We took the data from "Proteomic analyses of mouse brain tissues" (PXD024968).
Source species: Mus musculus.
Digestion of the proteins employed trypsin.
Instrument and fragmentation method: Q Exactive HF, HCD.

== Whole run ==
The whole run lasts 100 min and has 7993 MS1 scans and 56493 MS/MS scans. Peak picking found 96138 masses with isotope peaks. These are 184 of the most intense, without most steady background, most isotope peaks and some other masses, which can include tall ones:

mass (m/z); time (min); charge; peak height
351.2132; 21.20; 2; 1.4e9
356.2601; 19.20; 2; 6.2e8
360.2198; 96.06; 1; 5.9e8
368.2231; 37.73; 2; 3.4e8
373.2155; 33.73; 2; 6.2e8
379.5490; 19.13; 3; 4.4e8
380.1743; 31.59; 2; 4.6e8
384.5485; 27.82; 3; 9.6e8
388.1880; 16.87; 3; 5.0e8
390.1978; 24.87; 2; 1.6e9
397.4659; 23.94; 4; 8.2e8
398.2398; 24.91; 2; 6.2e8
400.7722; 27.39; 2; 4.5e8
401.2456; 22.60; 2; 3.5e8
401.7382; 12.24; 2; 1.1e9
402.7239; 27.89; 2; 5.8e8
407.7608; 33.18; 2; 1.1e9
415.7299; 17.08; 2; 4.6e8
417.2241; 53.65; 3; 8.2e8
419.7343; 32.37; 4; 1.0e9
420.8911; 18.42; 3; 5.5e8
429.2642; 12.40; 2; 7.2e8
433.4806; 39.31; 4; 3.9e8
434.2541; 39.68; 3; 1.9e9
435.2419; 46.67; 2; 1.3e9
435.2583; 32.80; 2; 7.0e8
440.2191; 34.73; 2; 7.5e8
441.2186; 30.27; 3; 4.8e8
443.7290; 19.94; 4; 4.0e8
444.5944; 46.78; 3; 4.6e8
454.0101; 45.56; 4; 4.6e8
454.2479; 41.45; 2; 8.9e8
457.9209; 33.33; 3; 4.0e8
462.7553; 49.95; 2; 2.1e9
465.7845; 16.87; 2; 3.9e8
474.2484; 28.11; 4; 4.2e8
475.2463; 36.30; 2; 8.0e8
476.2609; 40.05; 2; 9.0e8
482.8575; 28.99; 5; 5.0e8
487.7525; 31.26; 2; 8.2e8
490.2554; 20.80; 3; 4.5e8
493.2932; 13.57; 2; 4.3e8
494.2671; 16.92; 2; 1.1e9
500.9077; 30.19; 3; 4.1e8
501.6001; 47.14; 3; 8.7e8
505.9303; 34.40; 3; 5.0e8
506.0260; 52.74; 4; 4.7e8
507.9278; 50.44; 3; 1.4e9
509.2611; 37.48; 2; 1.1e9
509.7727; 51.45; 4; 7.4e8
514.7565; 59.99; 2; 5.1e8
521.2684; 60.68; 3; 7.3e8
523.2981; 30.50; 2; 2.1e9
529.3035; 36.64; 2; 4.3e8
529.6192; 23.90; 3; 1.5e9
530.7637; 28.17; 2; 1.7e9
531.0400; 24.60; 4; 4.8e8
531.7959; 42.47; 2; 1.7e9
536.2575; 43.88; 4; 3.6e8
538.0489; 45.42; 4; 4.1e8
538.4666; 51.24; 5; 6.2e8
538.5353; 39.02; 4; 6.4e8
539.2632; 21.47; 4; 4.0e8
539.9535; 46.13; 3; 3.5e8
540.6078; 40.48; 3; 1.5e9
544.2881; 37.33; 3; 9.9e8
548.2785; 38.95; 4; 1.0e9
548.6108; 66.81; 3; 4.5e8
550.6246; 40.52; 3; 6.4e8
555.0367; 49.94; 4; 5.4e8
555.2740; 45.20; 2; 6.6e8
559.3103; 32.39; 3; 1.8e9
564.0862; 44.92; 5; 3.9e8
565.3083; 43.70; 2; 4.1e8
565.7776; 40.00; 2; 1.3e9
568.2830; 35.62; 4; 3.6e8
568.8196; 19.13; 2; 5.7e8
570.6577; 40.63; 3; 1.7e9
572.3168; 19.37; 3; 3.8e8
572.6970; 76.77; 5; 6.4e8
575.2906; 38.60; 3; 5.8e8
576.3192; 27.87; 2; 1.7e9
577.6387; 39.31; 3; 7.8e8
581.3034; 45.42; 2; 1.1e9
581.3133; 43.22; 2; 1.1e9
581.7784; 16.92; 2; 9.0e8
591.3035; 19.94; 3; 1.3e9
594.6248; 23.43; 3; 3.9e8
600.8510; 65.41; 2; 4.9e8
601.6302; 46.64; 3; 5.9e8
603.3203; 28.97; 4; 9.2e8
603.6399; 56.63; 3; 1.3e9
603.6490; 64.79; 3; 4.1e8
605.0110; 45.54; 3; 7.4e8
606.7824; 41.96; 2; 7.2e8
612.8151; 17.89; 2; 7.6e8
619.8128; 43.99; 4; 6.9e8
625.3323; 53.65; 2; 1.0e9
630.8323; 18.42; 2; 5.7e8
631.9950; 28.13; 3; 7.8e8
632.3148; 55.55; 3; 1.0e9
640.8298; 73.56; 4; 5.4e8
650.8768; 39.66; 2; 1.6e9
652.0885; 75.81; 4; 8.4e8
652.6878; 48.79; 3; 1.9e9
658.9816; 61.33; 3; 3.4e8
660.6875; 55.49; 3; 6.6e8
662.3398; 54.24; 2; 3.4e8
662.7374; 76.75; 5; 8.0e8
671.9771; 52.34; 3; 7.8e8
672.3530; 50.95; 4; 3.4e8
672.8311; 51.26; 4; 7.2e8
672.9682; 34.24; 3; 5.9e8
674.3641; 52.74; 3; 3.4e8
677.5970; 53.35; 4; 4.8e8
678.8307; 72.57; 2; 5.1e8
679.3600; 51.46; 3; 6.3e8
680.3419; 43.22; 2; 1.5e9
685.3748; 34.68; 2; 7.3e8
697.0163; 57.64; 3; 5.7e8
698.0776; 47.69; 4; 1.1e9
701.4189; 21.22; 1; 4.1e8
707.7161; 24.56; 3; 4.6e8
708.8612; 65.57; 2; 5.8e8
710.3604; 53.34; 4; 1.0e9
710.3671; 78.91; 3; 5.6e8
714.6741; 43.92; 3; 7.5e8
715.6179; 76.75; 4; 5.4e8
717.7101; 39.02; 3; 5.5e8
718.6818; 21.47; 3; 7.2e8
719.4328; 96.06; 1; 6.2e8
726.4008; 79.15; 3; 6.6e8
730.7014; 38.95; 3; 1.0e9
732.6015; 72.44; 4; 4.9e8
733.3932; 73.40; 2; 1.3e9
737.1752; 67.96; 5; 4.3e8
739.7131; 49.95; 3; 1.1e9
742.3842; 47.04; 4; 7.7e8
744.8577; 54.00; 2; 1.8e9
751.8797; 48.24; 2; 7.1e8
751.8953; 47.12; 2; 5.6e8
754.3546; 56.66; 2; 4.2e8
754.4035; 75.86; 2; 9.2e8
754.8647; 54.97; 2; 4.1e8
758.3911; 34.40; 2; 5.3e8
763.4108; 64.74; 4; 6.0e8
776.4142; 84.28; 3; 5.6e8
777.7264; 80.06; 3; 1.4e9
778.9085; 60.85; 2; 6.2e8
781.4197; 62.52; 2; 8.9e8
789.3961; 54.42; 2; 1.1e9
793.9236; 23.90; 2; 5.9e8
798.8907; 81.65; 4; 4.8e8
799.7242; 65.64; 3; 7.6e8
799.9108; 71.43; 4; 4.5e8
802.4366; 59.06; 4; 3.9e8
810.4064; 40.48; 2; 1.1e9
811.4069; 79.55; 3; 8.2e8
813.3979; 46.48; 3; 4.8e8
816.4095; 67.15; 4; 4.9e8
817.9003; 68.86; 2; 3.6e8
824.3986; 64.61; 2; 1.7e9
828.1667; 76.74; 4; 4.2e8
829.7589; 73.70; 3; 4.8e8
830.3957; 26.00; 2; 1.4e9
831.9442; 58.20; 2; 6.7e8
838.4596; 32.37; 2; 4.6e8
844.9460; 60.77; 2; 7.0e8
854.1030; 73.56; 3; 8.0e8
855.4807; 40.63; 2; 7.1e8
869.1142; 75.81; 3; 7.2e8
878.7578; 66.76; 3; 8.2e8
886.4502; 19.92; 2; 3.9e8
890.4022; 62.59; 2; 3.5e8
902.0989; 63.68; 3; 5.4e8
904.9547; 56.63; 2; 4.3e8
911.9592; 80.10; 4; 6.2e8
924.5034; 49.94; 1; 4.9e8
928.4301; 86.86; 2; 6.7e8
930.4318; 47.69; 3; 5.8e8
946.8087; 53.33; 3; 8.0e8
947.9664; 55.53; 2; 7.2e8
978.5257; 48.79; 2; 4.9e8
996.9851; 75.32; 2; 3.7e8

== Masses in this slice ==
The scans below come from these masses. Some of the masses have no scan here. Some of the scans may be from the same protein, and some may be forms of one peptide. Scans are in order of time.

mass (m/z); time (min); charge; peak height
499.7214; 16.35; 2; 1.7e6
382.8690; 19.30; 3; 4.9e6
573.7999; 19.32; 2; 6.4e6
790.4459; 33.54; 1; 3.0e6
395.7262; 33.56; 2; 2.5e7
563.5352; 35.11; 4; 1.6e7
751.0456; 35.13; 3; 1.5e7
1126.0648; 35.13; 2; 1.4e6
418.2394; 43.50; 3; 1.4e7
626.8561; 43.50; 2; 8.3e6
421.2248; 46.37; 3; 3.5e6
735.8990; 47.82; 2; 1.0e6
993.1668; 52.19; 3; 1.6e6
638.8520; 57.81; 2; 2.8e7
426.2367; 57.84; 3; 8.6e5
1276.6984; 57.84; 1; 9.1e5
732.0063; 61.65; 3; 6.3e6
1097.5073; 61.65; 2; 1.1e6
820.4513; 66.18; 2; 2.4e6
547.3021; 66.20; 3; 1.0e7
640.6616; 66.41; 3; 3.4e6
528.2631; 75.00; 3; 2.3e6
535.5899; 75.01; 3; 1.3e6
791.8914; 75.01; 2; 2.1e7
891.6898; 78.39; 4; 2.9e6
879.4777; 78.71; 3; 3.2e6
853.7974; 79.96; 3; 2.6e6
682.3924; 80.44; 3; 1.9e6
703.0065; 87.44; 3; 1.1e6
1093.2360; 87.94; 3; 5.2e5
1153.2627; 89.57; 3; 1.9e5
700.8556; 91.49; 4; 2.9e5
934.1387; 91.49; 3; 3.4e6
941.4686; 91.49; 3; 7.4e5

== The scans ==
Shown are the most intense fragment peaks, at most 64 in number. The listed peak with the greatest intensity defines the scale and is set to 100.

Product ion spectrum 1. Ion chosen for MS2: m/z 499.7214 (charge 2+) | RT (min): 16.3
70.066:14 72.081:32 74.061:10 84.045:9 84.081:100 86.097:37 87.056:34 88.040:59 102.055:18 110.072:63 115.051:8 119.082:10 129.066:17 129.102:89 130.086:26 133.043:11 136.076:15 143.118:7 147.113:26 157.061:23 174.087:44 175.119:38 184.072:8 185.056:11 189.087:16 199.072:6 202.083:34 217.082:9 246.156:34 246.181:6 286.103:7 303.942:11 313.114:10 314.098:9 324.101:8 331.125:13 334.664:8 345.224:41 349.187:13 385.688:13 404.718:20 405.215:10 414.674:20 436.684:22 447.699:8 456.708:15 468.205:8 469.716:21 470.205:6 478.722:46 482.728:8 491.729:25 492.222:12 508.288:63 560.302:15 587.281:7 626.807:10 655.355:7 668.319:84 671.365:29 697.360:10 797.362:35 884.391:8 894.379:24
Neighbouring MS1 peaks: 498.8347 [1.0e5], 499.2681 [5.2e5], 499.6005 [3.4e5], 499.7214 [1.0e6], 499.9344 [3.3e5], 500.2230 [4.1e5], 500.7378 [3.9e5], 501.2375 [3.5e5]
Fragment annotation: 72.081 [imm(V)]; 84.045 [imm(E-H2O)]; 87.056 [a1]; 102.055 [imm(E)]; 133.043 [imm(C(cam))]; 136.076 [imm(Y)]; 174.087 [a2]; 175.119 [y1]; 184.072 [b2-H2O]; 185.056 [b2-NH3]; 202.083 [b2]; 246.156 [y2]; 313.114 [b3-H2O]; 314.098 [b3-NH3]; 331.125 [b3]; 334.664 [y5^2+]; 345.224 [y3]; 508.288 [y4]; 668.319 [y5]; 797.362 [y6]; 884.391 [y7]
First choice: NSEC(cam)YVAR (confidence 99%)

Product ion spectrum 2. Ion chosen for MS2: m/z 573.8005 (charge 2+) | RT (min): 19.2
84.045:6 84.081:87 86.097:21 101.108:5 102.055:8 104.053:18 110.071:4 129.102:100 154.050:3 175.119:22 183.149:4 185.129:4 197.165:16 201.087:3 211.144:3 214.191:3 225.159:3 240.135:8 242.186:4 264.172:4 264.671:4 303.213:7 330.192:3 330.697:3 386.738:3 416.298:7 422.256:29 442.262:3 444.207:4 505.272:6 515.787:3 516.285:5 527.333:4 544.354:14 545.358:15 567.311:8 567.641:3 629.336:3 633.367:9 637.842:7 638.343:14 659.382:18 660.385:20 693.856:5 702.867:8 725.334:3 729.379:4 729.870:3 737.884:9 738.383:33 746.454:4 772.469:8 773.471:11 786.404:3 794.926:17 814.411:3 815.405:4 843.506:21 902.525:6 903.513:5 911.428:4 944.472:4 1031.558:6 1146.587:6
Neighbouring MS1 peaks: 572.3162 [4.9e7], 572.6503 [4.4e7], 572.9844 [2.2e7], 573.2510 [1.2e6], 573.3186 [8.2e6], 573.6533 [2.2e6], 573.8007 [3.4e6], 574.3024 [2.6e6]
Fragment annotation: 84.045 [imm(Q-NH3)]; 84.081 [imm(K-NH3)]; 86.097 [imm(L/I)]; 101.108 [imm(K)]; 104.053 [imm(M)]; 175.119 [y1]; 422.256 [y7^2+]; 505.272 [y4]; 516.285 [y9^2+]; 633.367 [y5]; 746.454 [y6]; 843.506 [y7]; 1031.558 [y9]; 1146.587 [parent]
First choice: DGMPLKQTTR (confidence 99%)

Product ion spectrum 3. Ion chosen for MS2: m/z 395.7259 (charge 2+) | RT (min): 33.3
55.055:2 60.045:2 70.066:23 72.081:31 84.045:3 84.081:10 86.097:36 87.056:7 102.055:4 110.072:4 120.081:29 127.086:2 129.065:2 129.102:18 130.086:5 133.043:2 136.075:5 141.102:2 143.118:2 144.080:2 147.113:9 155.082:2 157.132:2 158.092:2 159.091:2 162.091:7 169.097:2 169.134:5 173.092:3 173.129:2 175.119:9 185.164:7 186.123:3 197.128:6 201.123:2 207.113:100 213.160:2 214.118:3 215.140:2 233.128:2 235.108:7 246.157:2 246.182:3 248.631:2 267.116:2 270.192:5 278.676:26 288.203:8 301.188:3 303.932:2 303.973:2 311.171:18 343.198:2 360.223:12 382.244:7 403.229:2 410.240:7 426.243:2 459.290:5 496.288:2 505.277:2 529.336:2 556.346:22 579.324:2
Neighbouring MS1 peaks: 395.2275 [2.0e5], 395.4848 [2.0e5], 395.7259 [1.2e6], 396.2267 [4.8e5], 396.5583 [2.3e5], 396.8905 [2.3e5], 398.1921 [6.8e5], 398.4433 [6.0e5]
Fragment annotation: 60.045 [a1]; 70.066 [imm(P)]; 72.081 [imm(V)]; 84.081 [imm(K-NH3)]; 87.056 [imm(N)]; 120.081 [imm(F)]; 129.102 [y1-H2O]; 130.086 [y1-NH3]; 147.113 [y1]; 169.134 [PV-CO internal]; 186.123 [VN-CO internal]; 197.128 [PV internal]; 207.113 [a2]; 214.118 [VN internal]; 235.108 [b2]; 246.182 [y2]; 278.676 [y5^2+]; 311.171 [PVN internal]; 343.198 [y3-NH3]; 360.223 [y3]; 410.240 [PVNV internal]; 459.290 [y4]; 556.346 [y5]
First choice: SFPVNVK (confidence 99%)

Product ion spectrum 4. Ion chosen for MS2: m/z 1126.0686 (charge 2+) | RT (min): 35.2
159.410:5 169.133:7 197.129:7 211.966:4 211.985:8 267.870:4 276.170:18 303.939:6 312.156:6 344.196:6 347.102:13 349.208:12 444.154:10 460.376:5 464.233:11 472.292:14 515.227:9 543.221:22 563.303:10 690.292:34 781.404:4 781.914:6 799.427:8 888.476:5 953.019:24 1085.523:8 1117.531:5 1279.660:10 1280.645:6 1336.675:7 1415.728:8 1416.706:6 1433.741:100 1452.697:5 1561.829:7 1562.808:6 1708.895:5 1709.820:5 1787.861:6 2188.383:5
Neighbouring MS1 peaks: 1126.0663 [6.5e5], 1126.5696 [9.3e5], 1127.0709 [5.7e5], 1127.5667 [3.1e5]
Fragment annotation: 169.133 [PV-CO internal]; 197.129 [PV internal]; 276.170 [FK internal]; 312.156 [DPV internal]; 344.196 [PVF internal]; 347.102 [b3]; 349.208 [y3]; 444.154 [b4]; 464.233 [y4]; 472.292 [PVFK internal]; 515.227 [a5]; 543.221 [b5]; 563.303 [y5]; 690.292 [b6]; 799.427 [y7]; 953.019 [y18^2+]; 1279.660 [y12]; 1336.675 [y13]; 1415.728 [y14-H2O]; 1416.706 [y14-NH3]; 1433.741 [y14]; 1452.697 [b14]; 1561.829 [y15]; 1708.895 [y16]
First choice: AC(cam)DPVFKPGPPTNAHVVDTTK (confidence 90%)

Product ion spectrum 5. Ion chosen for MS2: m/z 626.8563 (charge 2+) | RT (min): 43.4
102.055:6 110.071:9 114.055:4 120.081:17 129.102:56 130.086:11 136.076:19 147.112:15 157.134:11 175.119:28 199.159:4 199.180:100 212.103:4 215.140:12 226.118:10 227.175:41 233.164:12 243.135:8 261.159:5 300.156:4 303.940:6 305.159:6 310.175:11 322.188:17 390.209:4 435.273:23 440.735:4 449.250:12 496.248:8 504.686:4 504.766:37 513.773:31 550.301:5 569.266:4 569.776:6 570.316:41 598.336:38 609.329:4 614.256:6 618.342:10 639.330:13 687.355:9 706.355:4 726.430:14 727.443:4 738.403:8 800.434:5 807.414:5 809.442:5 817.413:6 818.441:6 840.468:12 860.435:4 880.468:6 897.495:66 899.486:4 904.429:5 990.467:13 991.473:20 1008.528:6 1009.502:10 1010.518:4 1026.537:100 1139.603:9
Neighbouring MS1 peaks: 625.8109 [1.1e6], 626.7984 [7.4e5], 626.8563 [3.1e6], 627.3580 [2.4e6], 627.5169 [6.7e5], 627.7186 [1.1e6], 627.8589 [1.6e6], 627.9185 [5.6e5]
Fragment annotation: 102.055 [imm(E)]; 120.081 [imm(F)]; 136.076 [imm(Y)]; 175.119 [y1]; 199.180 [a2]; 215.140 [LE-CO internal]; 227.175 [b2]; 233.164 [IF-CO internal]; 243.135 [LE internal]; 261.159 [IF internal]; 300.156 [LEG internal]; 305.159 [y2-NH3]; 322.188 [y2]; 435.273 [y3]; 440.735 [y7-NH3^2+]; 449.250 [y7^2+]; 504.766 [y8-H2O^2+]; 513.773 [y8^2+]; 570.316 [y9^2+]; 598.336 [y4]; 618.342 [parent-NH3^2+]; 726.430 [y5]; 800.434 [b7-H2O]; 818.441 [b7]; 840.468 [y6]; 880.468 [y7-NH3]; 897.495 [y7]; 1008.528 [y8-H2O]; 1009.502 [y8-NH3]; 1026.537 [y8]
First choice: LLEGNKYIFR (confidence 99%)

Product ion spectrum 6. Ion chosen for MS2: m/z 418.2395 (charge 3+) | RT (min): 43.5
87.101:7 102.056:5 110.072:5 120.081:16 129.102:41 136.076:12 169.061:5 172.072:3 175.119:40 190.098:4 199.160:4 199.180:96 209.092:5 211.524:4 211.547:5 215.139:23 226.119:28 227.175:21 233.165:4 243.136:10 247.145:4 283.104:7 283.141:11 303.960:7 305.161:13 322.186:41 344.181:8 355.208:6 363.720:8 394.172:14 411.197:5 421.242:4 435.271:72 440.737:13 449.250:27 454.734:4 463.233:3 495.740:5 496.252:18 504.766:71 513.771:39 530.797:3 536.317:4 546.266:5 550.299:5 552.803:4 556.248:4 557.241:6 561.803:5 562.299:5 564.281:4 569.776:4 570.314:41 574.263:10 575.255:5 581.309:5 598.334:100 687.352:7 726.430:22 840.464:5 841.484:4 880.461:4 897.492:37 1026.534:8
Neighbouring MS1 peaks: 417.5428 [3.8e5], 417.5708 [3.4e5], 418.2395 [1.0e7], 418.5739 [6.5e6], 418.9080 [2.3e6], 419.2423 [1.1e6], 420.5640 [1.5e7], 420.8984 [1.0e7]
The same neutral mass as scan 5, at another charge and at about the same time. Shared peaks include scan 5's y4, y5, y6, y7, y7^2+, y8, y8^2+ and y9^2+.
Fragment annotation: 102.056 [imm(E)]; 120.081 [imm(F)]; 136.076 [imm(Y)]; 172.072 [GN internal]; 175.119 [y1]; 199.180 [a2]; 227.175 [b2]; 305.161 [y2-NH3]; 322.186 [y2]; 355.208 [y5-NH3^2+]; 363.720 [y5^2+]; 435.271 [y3]; 440.737 [y7-NH3^2+]; 449.250 [y7^2+]; 463.233 [GNKY internal]; 504.766 [y8-H2O^2+]; 513.771 [y8^2+]; 530.797 [b9-H2O^2+]; 561.803 [y9-NH3^2+]; 562.299 [y9-NH3^2+ M+1]; 570.314 [y9^2+]; 581.309 [y4-NH3]; 598.334 [y4]; 726.430 [y5]; 840.464 [y6]; 880.461 [y7-NH3]; 897.492 [y7]; 1026.534 [y8]
First choice: LLEGNKYIFR (confidence 99%)

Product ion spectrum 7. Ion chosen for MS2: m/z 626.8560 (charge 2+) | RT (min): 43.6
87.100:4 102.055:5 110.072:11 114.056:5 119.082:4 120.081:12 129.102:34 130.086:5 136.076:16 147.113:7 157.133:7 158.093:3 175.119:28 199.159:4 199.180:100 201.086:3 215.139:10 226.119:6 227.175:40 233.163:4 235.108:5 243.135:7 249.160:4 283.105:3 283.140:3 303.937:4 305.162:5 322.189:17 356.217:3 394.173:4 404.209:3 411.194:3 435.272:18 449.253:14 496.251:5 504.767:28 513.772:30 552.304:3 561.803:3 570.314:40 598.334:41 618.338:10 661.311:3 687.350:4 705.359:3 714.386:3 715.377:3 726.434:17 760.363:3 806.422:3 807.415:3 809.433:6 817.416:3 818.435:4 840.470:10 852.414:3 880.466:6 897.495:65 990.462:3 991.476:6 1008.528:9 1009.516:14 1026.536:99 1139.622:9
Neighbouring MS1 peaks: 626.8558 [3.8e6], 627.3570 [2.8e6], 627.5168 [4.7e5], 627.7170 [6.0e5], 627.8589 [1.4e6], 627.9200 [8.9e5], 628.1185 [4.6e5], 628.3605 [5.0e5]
Same precursor as scan 5 and at about the same time. Shared peaks include that scan's y4, y5, y6, y7, y7^2+, y8, y8^2+ and y9^2+.
Fragment annotation: 102.055 [imm(E)]; 120.081 [imm(F)]; 136.076 [imm(Y)]; 158.093 [y1-NH3]; 175.119 [y1]; 199.180 [a2]; 215.139 [LE-CO internal]; 227.175 [b2]; 243.135 [LE internal]; 305.162 [y2-NH3]; 322.189 [y2]; 356.217 [b3]; 435.272 [y3]; 449.253 [y7^2+]; 504.767 [y8-H2O^2+]; 513.772 [y8^2+]; 561.803 [y9-NH3^2+]; 570.314 [y9^2+]; 598.334 [y4]; 618.338 [parent-NH3^2+]; 726.434 [y5]; 818.435 [b7]; 840.470 [y6]; 880.466 [y7-NH3]; 897.495 [y7]; 1008.528 [y8-H2O]; 1009.516 [y8-NH3]; 1026.536 [y8]; 1139.622 [y9]
First choice: LLEGNKYIFR (confidence 99%)

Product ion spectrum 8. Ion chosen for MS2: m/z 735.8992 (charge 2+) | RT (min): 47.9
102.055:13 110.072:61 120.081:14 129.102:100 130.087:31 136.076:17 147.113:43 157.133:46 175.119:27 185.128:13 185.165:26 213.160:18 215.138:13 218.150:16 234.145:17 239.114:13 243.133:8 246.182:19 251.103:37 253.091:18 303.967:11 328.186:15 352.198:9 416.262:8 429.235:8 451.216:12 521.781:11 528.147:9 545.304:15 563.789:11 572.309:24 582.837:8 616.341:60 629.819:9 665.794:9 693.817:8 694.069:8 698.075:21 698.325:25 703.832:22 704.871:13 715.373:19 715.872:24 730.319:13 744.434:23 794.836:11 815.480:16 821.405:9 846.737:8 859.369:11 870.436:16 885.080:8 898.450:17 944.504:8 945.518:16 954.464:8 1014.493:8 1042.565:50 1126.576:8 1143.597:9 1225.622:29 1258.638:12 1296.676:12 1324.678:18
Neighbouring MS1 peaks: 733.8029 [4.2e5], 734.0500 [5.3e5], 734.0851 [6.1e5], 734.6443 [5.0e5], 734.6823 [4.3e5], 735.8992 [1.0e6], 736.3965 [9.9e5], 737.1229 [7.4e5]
Fragment annotation: no assignments
First choice: no peptide assigned

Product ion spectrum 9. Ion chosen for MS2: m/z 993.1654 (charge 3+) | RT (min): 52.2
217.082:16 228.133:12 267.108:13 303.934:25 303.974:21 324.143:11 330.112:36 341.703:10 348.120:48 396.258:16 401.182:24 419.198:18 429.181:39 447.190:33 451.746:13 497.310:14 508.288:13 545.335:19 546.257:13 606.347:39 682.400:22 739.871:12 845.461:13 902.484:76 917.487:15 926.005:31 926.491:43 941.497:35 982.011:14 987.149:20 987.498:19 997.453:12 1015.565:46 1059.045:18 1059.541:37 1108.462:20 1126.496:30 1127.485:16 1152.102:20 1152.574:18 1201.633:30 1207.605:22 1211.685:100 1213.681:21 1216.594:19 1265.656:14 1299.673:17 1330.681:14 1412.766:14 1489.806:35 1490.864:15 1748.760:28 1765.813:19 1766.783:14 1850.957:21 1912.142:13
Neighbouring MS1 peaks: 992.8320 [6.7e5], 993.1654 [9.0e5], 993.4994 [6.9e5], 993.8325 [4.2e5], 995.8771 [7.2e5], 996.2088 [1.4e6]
Fragment annotation: 217.082 [b2]; 228.133 [VQ internal]; 267.108 [HE internal]; 324.143 [WH internal]; 330.112 [b3-H2O]; 341.703 [y5^2+]; 348.120 [b3]; 419.198 [a4]; 429.181 [b4-H2O]; 447.190 [b4]; 451.746 [y7^2+]; 508.288 [y8^2+]; 545.335 [y4]; 546.257 [b5]; 606.347 [y10^2+]; 682.400 [y5]; 845.461 [y6]; 902.484 [y7]; 917.487 [y17-H2O^2+]; 926.491 [y17^2+]; 982.011 [y18-H2O^2+]; 987.149 [parent-H2O^3+]; 997.453 [b8]; 1015.565 [y8]; 1059.541 [y19^2+]; 1126.496 [b9]; 1152.574 [y20^2+]; 1207.605 [y21-H2O^2+]; 1211.685 [y10]; 1216.594 [y21^2+]; 1412.766 [y13]; 1748.760 [b16-H2O]; 1766.783 [b16]
First choice: ESMVVQWHEPINN(deam)GGSPVIGYHLERK (confidence 60%); alternatively ESMVVQWHEPINNGGSPVIGYHLERK with an M+1 precursor (confidence 25%); alternatively ESMVVQWHEPIN(deam)NGGSPVIGYHLERK (confidence 5%)

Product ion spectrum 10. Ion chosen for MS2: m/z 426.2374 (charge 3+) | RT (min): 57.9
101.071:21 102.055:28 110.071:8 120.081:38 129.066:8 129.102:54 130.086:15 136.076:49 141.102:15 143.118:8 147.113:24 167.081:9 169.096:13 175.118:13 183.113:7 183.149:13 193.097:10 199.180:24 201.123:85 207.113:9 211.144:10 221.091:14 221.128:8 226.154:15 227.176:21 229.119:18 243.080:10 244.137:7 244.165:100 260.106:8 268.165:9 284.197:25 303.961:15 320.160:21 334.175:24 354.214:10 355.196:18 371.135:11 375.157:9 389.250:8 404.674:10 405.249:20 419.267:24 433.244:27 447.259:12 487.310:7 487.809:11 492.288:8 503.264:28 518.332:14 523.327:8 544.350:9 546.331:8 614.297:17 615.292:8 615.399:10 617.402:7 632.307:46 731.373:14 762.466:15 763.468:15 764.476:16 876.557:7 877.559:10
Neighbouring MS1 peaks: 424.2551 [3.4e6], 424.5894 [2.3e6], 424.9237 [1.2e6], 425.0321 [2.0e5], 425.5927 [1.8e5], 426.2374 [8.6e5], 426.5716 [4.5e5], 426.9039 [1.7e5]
Fragment annotation: 101.071 [imm(Q)]; 102.055 [imm(E)]; 129.102 [y1-H2O]; 130.086 [y1-NH3]; 136.076 [imm(Y)]; 147.113 [y1]; 199.180 [a2]; 226.154 [y2-H2O]; 227.176 [b2]; 244.165 [y2]; 284.197 [b3]; 320.160 [GYV internal]; 334.175 [LGY internal]; 354.214 [y3-H2O]; 355.196 [y3-NH3]; 419.267 [a4]; 433.244 [LGYV internal]; 447.259 [b4]; 503.264 [y4]; 518.332 [a5]; 546.331 [b5]; 614.297 [y5-H2O]; 632.307 [y5]; 731.373 [y6]
First choice: ILGYVVEMQPK (confidence 99%)

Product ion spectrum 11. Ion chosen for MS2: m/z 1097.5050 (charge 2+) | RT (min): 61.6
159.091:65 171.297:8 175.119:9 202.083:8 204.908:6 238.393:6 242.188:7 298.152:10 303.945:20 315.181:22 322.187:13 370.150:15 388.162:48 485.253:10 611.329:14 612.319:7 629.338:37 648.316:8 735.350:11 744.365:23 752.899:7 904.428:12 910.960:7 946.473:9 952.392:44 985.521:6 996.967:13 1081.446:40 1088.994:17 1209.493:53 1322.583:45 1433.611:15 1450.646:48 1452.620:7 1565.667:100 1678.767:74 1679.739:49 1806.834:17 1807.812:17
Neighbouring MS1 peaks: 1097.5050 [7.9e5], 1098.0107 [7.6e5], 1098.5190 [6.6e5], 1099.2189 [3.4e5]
Fragment annotation: 159.091 [imm(W)]; 175.119 [y1]; 202.083 [b2]; 242.188 [KI internal]; 315.181 [WK internal]; 322.187 [y2]; 370.150 [b3-H2O]; 388.162 [b3]; 485.253 [y3]; 611.329 [b5-H2O]; 612.319 [b5-NH3]; 629.338 [b5]; 648.316 [y4]; 735.350 [y5]; 744.365 [b6]; 952.392 [y7]; 985.521 [b8]; 996.967 [y15^2+]; 1081.446 [y8]; 1088.994 [parent-NH3^2+]; 1209.493 [y9]; 1322.583 [y10]; 1433.611 [y11-NH3]; 1450.646 [y11]; 1565.667 [y12]; 1678.767 [y13]; 1806.834 [y14]
First choice: NSWKIDQLQEGC(cam)SYYFR (confidence 99%)

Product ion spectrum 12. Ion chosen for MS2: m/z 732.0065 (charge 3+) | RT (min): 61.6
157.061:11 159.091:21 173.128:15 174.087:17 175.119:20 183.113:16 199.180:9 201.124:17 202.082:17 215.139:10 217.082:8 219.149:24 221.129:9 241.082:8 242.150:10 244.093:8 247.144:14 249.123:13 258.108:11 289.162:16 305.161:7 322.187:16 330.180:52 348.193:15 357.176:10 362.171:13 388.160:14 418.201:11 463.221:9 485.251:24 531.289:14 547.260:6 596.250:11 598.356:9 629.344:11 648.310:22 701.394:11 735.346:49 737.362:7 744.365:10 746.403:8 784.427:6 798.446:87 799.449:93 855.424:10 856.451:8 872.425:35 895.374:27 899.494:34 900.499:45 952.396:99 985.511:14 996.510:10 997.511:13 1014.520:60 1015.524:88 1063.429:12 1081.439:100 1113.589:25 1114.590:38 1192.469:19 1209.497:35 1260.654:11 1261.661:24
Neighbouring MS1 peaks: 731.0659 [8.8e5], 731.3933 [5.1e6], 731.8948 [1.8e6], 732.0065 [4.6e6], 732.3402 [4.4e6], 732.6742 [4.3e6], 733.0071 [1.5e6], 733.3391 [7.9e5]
Same neutral mass as scan 11, in a different charge state and at about the same time. Recurring here: scan 11's y1, y2, y3, y4, y5, y7, y8 and y9.
Fragment annotation: 159.091 [imm(W)]; 174.087 [a2]; 175.119 [y1]; 202.082 [b2]; 242.150 [QL internal]; 244.093 [DQ internal]; 258.108 [QE internal]; 305.161 [y2-NH3]; 322.187 [y2]; 357.176 [IDQ internal]; 388.160 [b3]; 485.251 [y3]; 596.250 [y9-H2O^2+]; 629.344 [b5]; 648.310 [y4]; 735.346 [y5]; 744.365 [b6]; 872.425 [b7]; 895.374 [y6]; 952.396 [y7]; 985.511 [b8]; 1063.429 [y8-H2O]; 1081.439 [y8]; 1192.469 [y9-NH3]; 1209.497 [y9]
First choice: NSWKIDQLQEGC(cam)SYYFR (confidence 99%)
Likely co-fragmented peptide: VTFVDTPGIIENR (2+, m/z 730.89): 201.124 [b2]; 289.162 [y2]; 348.193 [b3]; 418.201 [y3]; 531.289 [y4]; 701.394 [y6]; 798.446 [y7]; 899.494 [y8]; 1014.520 [y9]; 1113.589 [y10]; 1260.654 [y11]

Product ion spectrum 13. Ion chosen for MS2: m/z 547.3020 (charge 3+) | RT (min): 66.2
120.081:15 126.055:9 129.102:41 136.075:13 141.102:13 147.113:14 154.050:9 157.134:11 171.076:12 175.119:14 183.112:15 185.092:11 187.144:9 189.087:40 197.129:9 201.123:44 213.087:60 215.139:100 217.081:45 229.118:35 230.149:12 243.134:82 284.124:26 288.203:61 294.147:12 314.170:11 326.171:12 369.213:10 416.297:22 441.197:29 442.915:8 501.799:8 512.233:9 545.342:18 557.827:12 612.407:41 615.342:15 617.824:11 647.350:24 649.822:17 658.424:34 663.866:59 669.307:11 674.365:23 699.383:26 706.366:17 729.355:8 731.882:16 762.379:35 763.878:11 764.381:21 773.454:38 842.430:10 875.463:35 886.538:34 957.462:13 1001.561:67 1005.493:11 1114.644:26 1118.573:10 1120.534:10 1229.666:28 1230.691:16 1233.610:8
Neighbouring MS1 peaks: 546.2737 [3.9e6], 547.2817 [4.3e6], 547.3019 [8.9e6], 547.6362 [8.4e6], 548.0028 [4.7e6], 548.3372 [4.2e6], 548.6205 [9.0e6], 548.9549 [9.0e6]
Fragment annotation: 129.102 [y1-H2O]; 147.113 [y1]; 215.139 [a2]; 243.134 [b2]; 284.124 [APD internal]; 314.170 [b3]; 326.171 [PDI internal]; 416.297 [y3]; 441.197 [PDID internal]; 442.915 [y11^3+]; 545.342 [y4]; 557.827 [y9^2+]; 615.342 [y10^2+]; 658.424 [y5]; 663.866 [y11^2+]; 669.307 [PDIDLD internal]; 699.383 [y12^2+]; 773.454 [y6]; 886.538 [y7]; 1001.561 [y8]; 1114.644 [y9]; 1229.666 [y10]
First choice: LEAPDIDLDLELRK (confidence 99%)

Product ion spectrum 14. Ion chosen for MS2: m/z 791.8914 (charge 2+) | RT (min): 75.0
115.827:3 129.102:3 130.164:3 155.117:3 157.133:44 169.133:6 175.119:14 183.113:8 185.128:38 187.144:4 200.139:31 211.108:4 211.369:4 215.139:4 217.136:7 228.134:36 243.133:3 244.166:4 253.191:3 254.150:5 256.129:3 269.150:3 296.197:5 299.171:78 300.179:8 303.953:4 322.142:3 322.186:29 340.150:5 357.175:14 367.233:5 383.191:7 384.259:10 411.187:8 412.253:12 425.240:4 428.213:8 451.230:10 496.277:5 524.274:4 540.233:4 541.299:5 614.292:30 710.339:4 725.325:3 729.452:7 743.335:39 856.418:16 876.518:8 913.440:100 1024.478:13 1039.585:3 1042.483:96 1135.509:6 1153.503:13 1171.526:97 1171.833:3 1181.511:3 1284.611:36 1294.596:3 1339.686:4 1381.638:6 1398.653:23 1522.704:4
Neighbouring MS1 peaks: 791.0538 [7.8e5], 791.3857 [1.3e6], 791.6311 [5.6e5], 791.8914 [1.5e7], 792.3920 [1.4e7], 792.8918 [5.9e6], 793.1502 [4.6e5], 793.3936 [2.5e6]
Fragment annotation: 157.133 [a2]; 175.119 [y1]; 185.128 [b2]; 200.139 [LN-CO internal]; 215.139 [LE-CO internal]; 228.134 [LN internal]; 243.133 [LE internal]; 299.171 [b3]; 322.186 [y2]; 357.175 [NLE internal]; 384.259 [a4]; 412.253 [b4]; 451.230 [y3]; 524.274 [b5-NH3]; 541.299 [b5]; 614.292 [y4]; 710.339 [b7-NH3]; 725.325 [y5-H2O]; 743.335 [y5]; 856.418 [y6]; 913.440 [y7]; 1024.478 [y8-H2O]; 1042.483 [y8]; 1171.526 [y9]; 1284.611 [y10]; 1381.638 [y11-NH3]; 1398.653 [y11]
First choice: ALNLEEGIEYEFR (confidence 99%)

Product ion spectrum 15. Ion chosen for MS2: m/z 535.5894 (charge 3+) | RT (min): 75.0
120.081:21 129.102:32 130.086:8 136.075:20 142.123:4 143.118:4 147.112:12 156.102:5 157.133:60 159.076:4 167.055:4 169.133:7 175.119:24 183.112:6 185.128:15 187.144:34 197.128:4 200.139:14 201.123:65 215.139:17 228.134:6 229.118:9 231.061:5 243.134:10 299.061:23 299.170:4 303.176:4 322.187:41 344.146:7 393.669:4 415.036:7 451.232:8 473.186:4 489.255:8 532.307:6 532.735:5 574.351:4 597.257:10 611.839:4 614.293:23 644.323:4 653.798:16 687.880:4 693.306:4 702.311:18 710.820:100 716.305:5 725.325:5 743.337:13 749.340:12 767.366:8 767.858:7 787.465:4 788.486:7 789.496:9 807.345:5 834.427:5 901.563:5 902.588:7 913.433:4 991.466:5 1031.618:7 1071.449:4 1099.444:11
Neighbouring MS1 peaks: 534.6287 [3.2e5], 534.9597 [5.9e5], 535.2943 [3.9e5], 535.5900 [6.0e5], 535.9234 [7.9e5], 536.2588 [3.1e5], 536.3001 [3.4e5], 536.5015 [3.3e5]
Relative to scan 14, the neutral mass is about 21.98 Da heavier. Recurring here: that scan's b2, b3, y1, y2, y3, y4, y5 and y7.
Fragment annotation: 120.081 [imm(F)]; 136.075 [imm(Y)]; 157.133 [a2]; 175.119 [y1]; 185.128 [b2]; 200.139 [LN-CO internal]; 215.139 [LE-CO internal]; 228.134 [LN internal]; 243.134 [LE internal]; 299.170 [b3]; 322.187 [y2]; 451.232 [y3]; 532.735 [y8^2+]; 597.257 [y9^2+]; 614.293 [y4]; 653.798 [y10^2+]; 702.311 [y11-NH3^2+]; 710.820 [y11^2+]; 725.325 [y5-H2O]; 743.337 [y5]; 749.340 [b7]; 767.366 [y12^2+]; 913.433 [y7]; 991.466 [b9]
First choice: ALNLEEGIEYEFR, carrying a sodium ion in place of a proton (+21.982 Da) at an undetermined site (confidence 90%)

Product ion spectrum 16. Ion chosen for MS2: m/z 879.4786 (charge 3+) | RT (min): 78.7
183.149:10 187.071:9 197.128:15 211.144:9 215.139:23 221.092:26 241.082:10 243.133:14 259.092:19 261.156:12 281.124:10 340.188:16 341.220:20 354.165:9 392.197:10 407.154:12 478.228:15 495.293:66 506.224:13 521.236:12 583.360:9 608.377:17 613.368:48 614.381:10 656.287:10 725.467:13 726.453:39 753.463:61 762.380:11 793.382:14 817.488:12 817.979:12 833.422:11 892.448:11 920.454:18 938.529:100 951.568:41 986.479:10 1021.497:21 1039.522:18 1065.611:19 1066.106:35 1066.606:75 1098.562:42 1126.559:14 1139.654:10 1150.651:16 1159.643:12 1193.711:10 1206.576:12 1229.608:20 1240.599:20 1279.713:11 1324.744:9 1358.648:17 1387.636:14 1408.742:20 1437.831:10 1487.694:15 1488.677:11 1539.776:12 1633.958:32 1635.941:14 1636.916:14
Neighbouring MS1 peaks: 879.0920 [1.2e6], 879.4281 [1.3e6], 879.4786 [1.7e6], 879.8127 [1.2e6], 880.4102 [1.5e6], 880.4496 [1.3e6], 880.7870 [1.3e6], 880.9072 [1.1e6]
Fragment annotation: 221.092 [b2]; 340.188 [EPL internal]; 341.220 [y3]; 478.228 [a5]; 495.293 [y5]; 506.224 [b5]; 608.377 [y6]; 817.488 [y15^2+]; 951.568 [y9]; 1065.611 [y10]; 1066.106 [y20^2+]; 1066.606 [y20^2+ M+1]; 1193.711 [y11]; 1324.744 [y12]; 1437.831 [y13]; 1633.958 [y15]
First choice: YGVGEPLESAPVLMKNPFVLPGPPK (confidence 90%)
Likely co-fragmented peptide: ELEEISERLEEAGGATSAQIEMNK (3+, m/z 878.75): 243.133 [b2]; 261.156 [y2]; 392.197 [y3]; 521.236 [y4]; 762.380 [y6]; 833.422 [y7]; 920.454 [y8]; 986.479 [b8]; 1021.497 [y9]; 1206.576 [y12]

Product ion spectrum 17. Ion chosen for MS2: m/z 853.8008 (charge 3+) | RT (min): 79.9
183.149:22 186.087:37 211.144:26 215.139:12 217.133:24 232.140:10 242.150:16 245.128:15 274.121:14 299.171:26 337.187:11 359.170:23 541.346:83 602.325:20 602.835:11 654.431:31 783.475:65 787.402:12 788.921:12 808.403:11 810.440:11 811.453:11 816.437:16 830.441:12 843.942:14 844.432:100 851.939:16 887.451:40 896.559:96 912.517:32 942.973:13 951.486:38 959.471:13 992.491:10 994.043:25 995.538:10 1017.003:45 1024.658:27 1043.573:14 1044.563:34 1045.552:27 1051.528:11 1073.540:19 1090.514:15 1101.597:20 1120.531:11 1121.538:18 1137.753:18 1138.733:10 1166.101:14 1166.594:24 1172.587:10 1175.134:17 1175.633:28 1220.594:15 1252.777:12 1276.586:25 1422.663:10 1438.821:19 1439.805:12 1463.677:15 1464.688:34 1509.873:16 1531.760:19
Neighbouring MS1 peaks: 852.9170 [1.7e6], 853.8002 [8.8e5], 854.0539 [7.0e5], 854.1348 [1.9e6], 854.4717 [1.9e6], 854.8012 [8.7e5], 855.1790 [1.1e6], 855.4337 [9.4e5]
Fragment annotation: 183.149 [a2]; 211.144 [b2]; 217.133 [PF-CO internal]; 232.140 [y2]; 245.128 [PF internal]; 299.171 [VQA internal]; 359.170 [PFN internal]; 541.346 [y5]; 654.431 [y6]; 783.475 [y7]; 896.559 [y8]; 912.517 [y17^2+]; 994.043 [y18^2+]; 1024.658 [y9]; 1044.563 [y19^2+]; 1101.597 [y20^2+]; 1137.753 [y10]; 1166.101 [y21-H2O^2+]; 1166.594 [y21-NH3^2+]; 1175.134 [y21^2+]; 1175.633 [y21^2+ M+1]; 1252.777 [y11]; 1422.663 [b13]; 1438.821 [y13]; 1509.873 [y14]
First choice: LPFNTYSVQAGEDLKIEIPVIGR (confidence 99%)

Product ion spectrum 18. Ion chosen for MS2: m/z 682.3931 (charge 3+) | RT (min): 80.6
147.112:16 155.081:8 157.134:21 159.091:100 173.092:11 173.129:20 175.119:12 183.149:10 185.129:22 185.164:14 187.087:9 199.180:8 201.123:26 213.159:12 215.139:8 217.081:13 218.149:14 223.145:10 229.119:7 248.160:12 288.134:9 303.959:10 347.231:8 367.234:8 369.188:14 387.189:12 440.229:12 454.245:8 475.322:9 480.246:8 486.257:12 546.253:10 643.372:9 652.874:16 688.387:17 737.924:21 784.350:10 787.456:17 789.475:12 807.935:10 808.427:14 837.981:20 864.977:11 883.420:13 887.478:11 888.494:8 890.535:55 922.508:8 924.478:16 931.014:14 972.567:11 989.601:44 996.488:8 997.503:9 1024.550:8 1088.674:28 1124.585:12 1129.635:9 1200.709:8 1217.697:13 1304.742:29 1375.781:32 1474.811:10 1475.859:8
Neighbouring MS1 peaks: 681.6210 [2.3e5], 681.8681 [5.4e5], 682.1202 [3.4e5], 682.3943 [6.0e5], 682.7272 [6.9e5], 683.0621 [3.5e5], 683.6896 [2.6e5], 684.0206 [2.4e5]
Fragment annotation: 147.112 [y1]; 157.134 [a2]; 159.091 [imm(W)]; 173.129 [TV-CO internal]; 185.129 [b2]; 201.123 [TV internal]; 217.081 [SE internal]; 229.119 [EV internal]; 248.160 [y2]; 288.134 [WT internal]; 347.231 [y3]; 387.189 [VASE internal]; 454.245 [b4-H2O]; 475.322 [y4]; 652.874 [y12^2+]; 688.387 [y13^2+]; 737.924 [y14^2+]; 787.456 [y15^2+]; 789.475 [y7]; 837.981 [y16^2+]; 890.535 [y8]; 922.508 [y17-NH3^2+]; 931.014 [y17^2+]; 972.567 [y9-NH3]; 989.601 [y9]; 1088.674 [y10]; 1217.697 [y11]; 1304.742 [y12]; 1375.781 [y13]
First choice: LAWTVVASEVVTNSLKVTK (confidence 99%)

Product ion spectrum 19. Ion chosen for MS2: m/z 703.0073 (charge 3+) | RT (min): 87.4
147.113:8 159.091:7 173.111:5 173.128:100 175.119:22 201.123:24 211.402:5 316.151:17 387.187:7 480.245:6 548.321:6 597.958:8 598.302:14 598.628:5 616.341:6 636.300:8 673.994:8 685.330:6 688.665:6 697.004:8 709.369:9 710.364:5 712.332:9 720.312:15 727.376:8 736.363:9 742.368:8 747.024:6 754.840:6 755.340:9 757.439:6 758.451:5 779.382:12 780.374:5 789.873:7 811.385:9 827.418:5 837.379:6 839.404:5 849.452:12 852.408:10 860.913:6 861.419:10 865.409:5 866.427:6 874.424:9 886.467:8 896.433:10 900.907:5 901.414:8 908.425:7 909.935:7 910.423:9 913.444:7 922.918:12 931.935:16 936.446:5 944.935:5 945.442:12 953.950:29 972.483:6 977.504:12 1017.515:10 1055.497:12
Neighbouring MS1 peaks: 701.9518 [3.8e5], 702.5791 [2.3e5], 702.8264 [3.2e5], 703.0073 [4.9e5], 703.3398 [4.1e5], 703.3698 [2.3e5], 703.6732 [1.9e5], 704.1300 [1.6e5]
Fragment annotation: no assignments
First choice: no confident match

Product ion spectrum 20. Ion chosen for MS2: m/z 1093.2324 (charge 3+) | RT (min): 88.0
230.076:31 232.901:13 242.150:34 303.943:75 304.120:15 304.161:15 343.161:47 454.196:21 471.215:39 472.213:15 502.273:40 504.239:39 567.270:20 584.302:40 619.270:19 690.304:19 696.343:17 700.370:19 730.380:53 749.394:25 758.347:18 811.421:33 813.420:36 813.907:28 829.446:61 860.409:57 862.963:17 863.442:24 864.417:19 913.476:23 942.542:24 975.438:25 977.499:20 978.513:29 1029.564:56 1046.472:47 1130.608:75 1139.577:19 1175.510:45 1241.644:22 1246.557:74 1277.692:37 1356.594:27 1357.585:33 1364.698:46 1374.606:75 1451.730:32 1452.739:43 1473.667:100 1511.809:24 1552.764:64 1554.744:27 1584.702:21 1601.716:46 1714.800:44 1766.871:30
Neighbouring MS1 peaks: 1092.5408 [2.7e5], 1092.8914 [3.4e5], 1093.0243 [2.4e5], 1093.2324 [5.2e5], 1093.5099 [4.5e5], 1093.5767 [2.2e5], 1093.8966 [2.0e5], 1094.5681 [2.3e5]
Fragment annotation: 343.161 [LDN internal]; 502.273 [y4]; 730.380 [y6]; 758.347 [b7]; 813.420 [b15^2+]; 829.446 [y7]; 862.963 [b16^2+]; 913.476 [b17^2+]; 942.542 [y8]; 1029.564 [y9]; 1130.608 [y10]; 1277.692 [y11]; 1364.698 [y12]; 1451.730 [y13]; 1452.739 [y13 M+1]; 1766.871 [y16]
First choice: WGKVDGDIRDAAIIDVTSSFTSLVLDNVNR with an M+1 precursor (confidence 90%)

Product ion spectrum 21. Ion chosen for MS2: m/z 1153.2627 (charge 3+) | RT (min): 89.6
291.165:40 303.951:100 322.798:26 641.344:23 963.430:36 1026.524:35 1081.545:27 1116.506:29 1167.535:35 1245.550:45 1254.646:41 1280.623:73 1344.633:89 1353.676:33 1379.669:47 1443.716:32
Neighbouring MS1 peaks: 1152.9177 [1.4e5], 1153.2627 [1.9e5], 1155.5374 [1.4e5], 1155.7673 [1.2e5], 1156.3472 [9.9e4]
Fragment annotation: 291.165 [y3]; 1026.524 [b10]; 1167.535 [y10]; 1254.646 [b12]; 1280.623 [y11]; 1353.676 [b13]; 1379.669 [y12]
First choice: VDGDIRDAAIIDVTSSFTSLVLDNVNRYDSGK with an M+2 precursor (confidence 60%)

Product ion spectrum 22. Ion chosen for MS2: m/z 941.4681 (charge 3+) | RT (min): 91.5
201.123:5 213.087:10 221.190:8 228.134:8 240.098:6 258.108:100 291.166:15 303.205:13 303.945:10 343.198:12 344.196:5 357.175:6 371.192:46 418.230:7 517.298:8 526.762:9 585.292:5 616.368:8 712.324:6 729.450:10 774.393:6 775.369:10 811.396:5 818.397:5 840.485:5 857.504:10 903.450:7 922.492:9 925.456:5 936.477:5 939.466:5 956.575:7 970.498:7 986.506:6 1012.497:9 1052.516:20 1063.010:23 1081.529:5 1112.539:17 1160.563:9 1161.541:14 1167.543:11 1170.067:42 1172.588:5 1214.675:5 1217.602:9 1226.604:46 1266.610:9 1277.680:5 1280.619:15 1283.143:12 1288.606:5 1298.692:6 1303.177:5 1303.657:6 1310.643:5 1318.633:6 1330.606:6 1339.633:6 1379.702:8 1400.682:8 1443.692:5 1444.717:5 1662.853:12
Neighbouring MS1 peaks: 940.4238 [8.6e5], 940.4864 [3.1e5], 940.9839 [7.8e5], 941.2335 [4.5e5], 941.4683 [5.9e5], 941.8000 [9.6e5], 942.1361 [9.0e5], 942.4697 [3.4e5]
Fragment annotation: no assignments
First choice: not identified

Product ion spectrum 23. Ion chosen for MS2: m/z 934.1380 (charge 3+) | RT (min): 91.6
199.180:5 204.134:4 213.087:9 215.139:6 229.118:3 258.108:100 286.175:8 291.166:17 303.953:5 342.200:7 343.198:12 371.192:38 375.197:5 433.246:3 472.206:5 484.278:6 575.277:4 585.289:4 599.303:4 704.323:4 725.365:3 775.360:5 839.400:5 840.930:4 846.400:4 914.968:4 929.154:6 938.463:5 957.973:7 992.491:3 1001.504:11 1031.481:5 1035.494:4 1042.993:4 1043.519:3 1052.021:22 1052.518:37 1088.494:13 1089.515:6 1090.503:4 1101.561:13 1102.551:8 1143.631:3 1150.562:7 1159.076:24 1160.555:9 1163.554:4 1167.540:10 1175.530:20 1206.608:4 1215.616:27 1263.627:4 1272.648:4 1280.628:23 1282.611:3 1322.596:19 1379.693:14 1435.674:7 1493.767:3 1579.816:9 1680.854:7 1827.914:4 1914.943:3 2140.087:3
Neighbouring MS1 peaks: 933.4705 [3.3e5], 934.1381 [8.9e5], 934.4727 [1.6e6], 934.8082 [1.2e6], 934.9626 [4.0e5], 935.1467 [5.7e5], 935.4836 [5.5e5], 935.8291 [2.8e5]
Fragment annotation: 204.134 [y2]; 229.118 [ID internal]; 258.108 [b3]; 291.166 [y3]; 342.200 [IID internal]; 343.198 [a4]; 371.192 [b4]; 484.278 [b5]; 575.277 [y10-H2O^2+]; 599.303 [b6]; 725.365 [y6]; 839.400 [y7]; 840.930 [y15^2+]; 938.463 [y8]; 957.973 [y17^2+]; 992.491 [y18-H2O^2+]; 1001.504 [y18^2+]; 1035.494 [y9-NH3]; 1043.519 [y19-NH3^2+]; 1052.021 [y19^2+]; 1052.518 [y9]; 1101.561 [y20^2+]; 1102.551 [b11-H2O]; 1150.562 [y21-NH3^2+]; 1159.076 [y21^2+]; 1167.540 [y10]; 1206.608 [y22-H2O^2+]; 1215.616 [y22^2+]; 1263.627 [y23-NH3^2+]; 1280.628 [y11]; 1379.693 [y12]; 1579.816 [y14]; 1680.854 [y15]; 1827.914 [y16]; 1914.943 [y17]
First choice: DAAIIDVTSSFTSLVLDNVNRYDSGK (confidence 99%)

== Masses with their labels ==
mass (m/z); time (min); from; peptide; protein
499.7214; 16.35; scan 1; NSEC(cam)YVAR; Ttn
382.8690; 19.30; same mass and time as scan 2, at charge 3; DGMPLKQTTR; Ttn
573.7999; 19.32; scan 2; DGMPLKQTTR; Ttn
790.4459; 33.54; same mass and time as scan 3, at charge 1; SFPVNVK; Ttn
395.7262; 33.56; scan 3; SFPVNVK; Ttn
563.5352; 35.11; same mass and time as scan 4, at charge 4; AC(cam)DPVFKPGPPTNAHVVDTTK; Ttn
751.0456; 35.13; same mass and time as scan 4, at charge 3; AC(cam)DPVFKPGPPTNAHVVDTTK; Ttn
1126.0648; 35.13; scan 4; AC(cam)DPVFKPGPPTNAHVVDTTK; Ttn
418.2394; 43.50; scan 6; LLEGNKYIFR; Ttn
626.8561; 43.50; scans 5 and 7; LLEGNKYIFR; Ttn
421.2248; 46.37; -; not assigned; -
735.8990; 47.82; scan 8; not assigned; -
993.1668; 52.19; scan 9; ESMVVQWHEPINN(deam)GGSPVIGYHLERK (uncertain); Ttn
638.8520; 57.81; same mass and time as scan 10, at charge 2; ILGYVVEMQPK; Ttn
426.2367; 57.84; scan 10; ILGYVVEMQPK; Ttn
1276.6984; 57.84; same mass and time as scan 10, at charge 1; ILGYVVEMQPK; Ttn
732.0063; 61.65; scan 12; NSWKIDQLQEGC(cam)SYYFR; Ttn
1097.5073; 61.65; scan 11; NSWKIDQLQEGC(cam)SYYFR; Ttn
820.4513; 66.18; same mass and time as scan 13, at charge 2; LEAPDIDLDLELRK; Ttn
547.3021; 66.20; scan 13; LEAPDIDLDLELRK; Ttn
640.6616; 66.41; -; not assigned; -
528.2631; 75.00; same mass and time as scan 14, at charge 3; ALNLEEGIEYEFR; Ttn
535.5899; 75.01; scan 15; ALNLEEGIEYEFR with a sodium ion in place of a proton (+21.982 Da) (unlocalised); Ttn
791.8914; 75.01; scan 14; ALNLEEGIEYEFR; Ttn
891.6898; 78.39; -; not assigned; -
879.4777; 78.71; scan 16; YGVGEPLESAPVLMKNPFVLPGPPK; Ttn
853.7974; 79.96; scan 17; LPFNTYSVQAGEDLKIEIPVIGR; Ttn
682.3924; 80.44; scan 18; LAWTVVASEVVTNSLKVTK; Ttn
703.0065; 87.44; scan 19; not assigned; -
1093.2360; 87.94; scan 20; WGKVDGDIRDAAIIDVTSSFTSLVLDNVNR with an M+1 precursor; Ttn
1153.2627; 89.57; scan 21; VDGDIRDAAIIDVTSSFTSLVLDNVNRYDSGK with an M+2 precursor (uncertain); Ttn, if the peptide is right
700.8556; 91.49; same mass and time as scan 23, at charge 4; DAAIIDVTSSFTSLVLDNVNRYDSGK; Ttn
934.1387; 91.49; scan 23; DAAIIDVTSSFTSLVLDNVNRYDSGK; Ttn
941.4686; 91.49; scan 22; not assigned; -

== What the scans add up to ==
- Scans 1, 2, 3, 4, 5, 6, 7, 9, 10, 11, 12, 13, 14, 15, 16, 17, 18, 20 and 23: 15 peptides of Titin (Ttn, A2ASS6). These scans cover residues 24726-24739, 24765-24799, 24879-24895, 25055-25064, 25226-25251, 25273-25285, 25300-25307, 25497-25503, 25553-25581, 25588-25612, 25702-25722, 26033-26043 and 26105-26127 of its 35213 residues. Scan 21 may belong here too.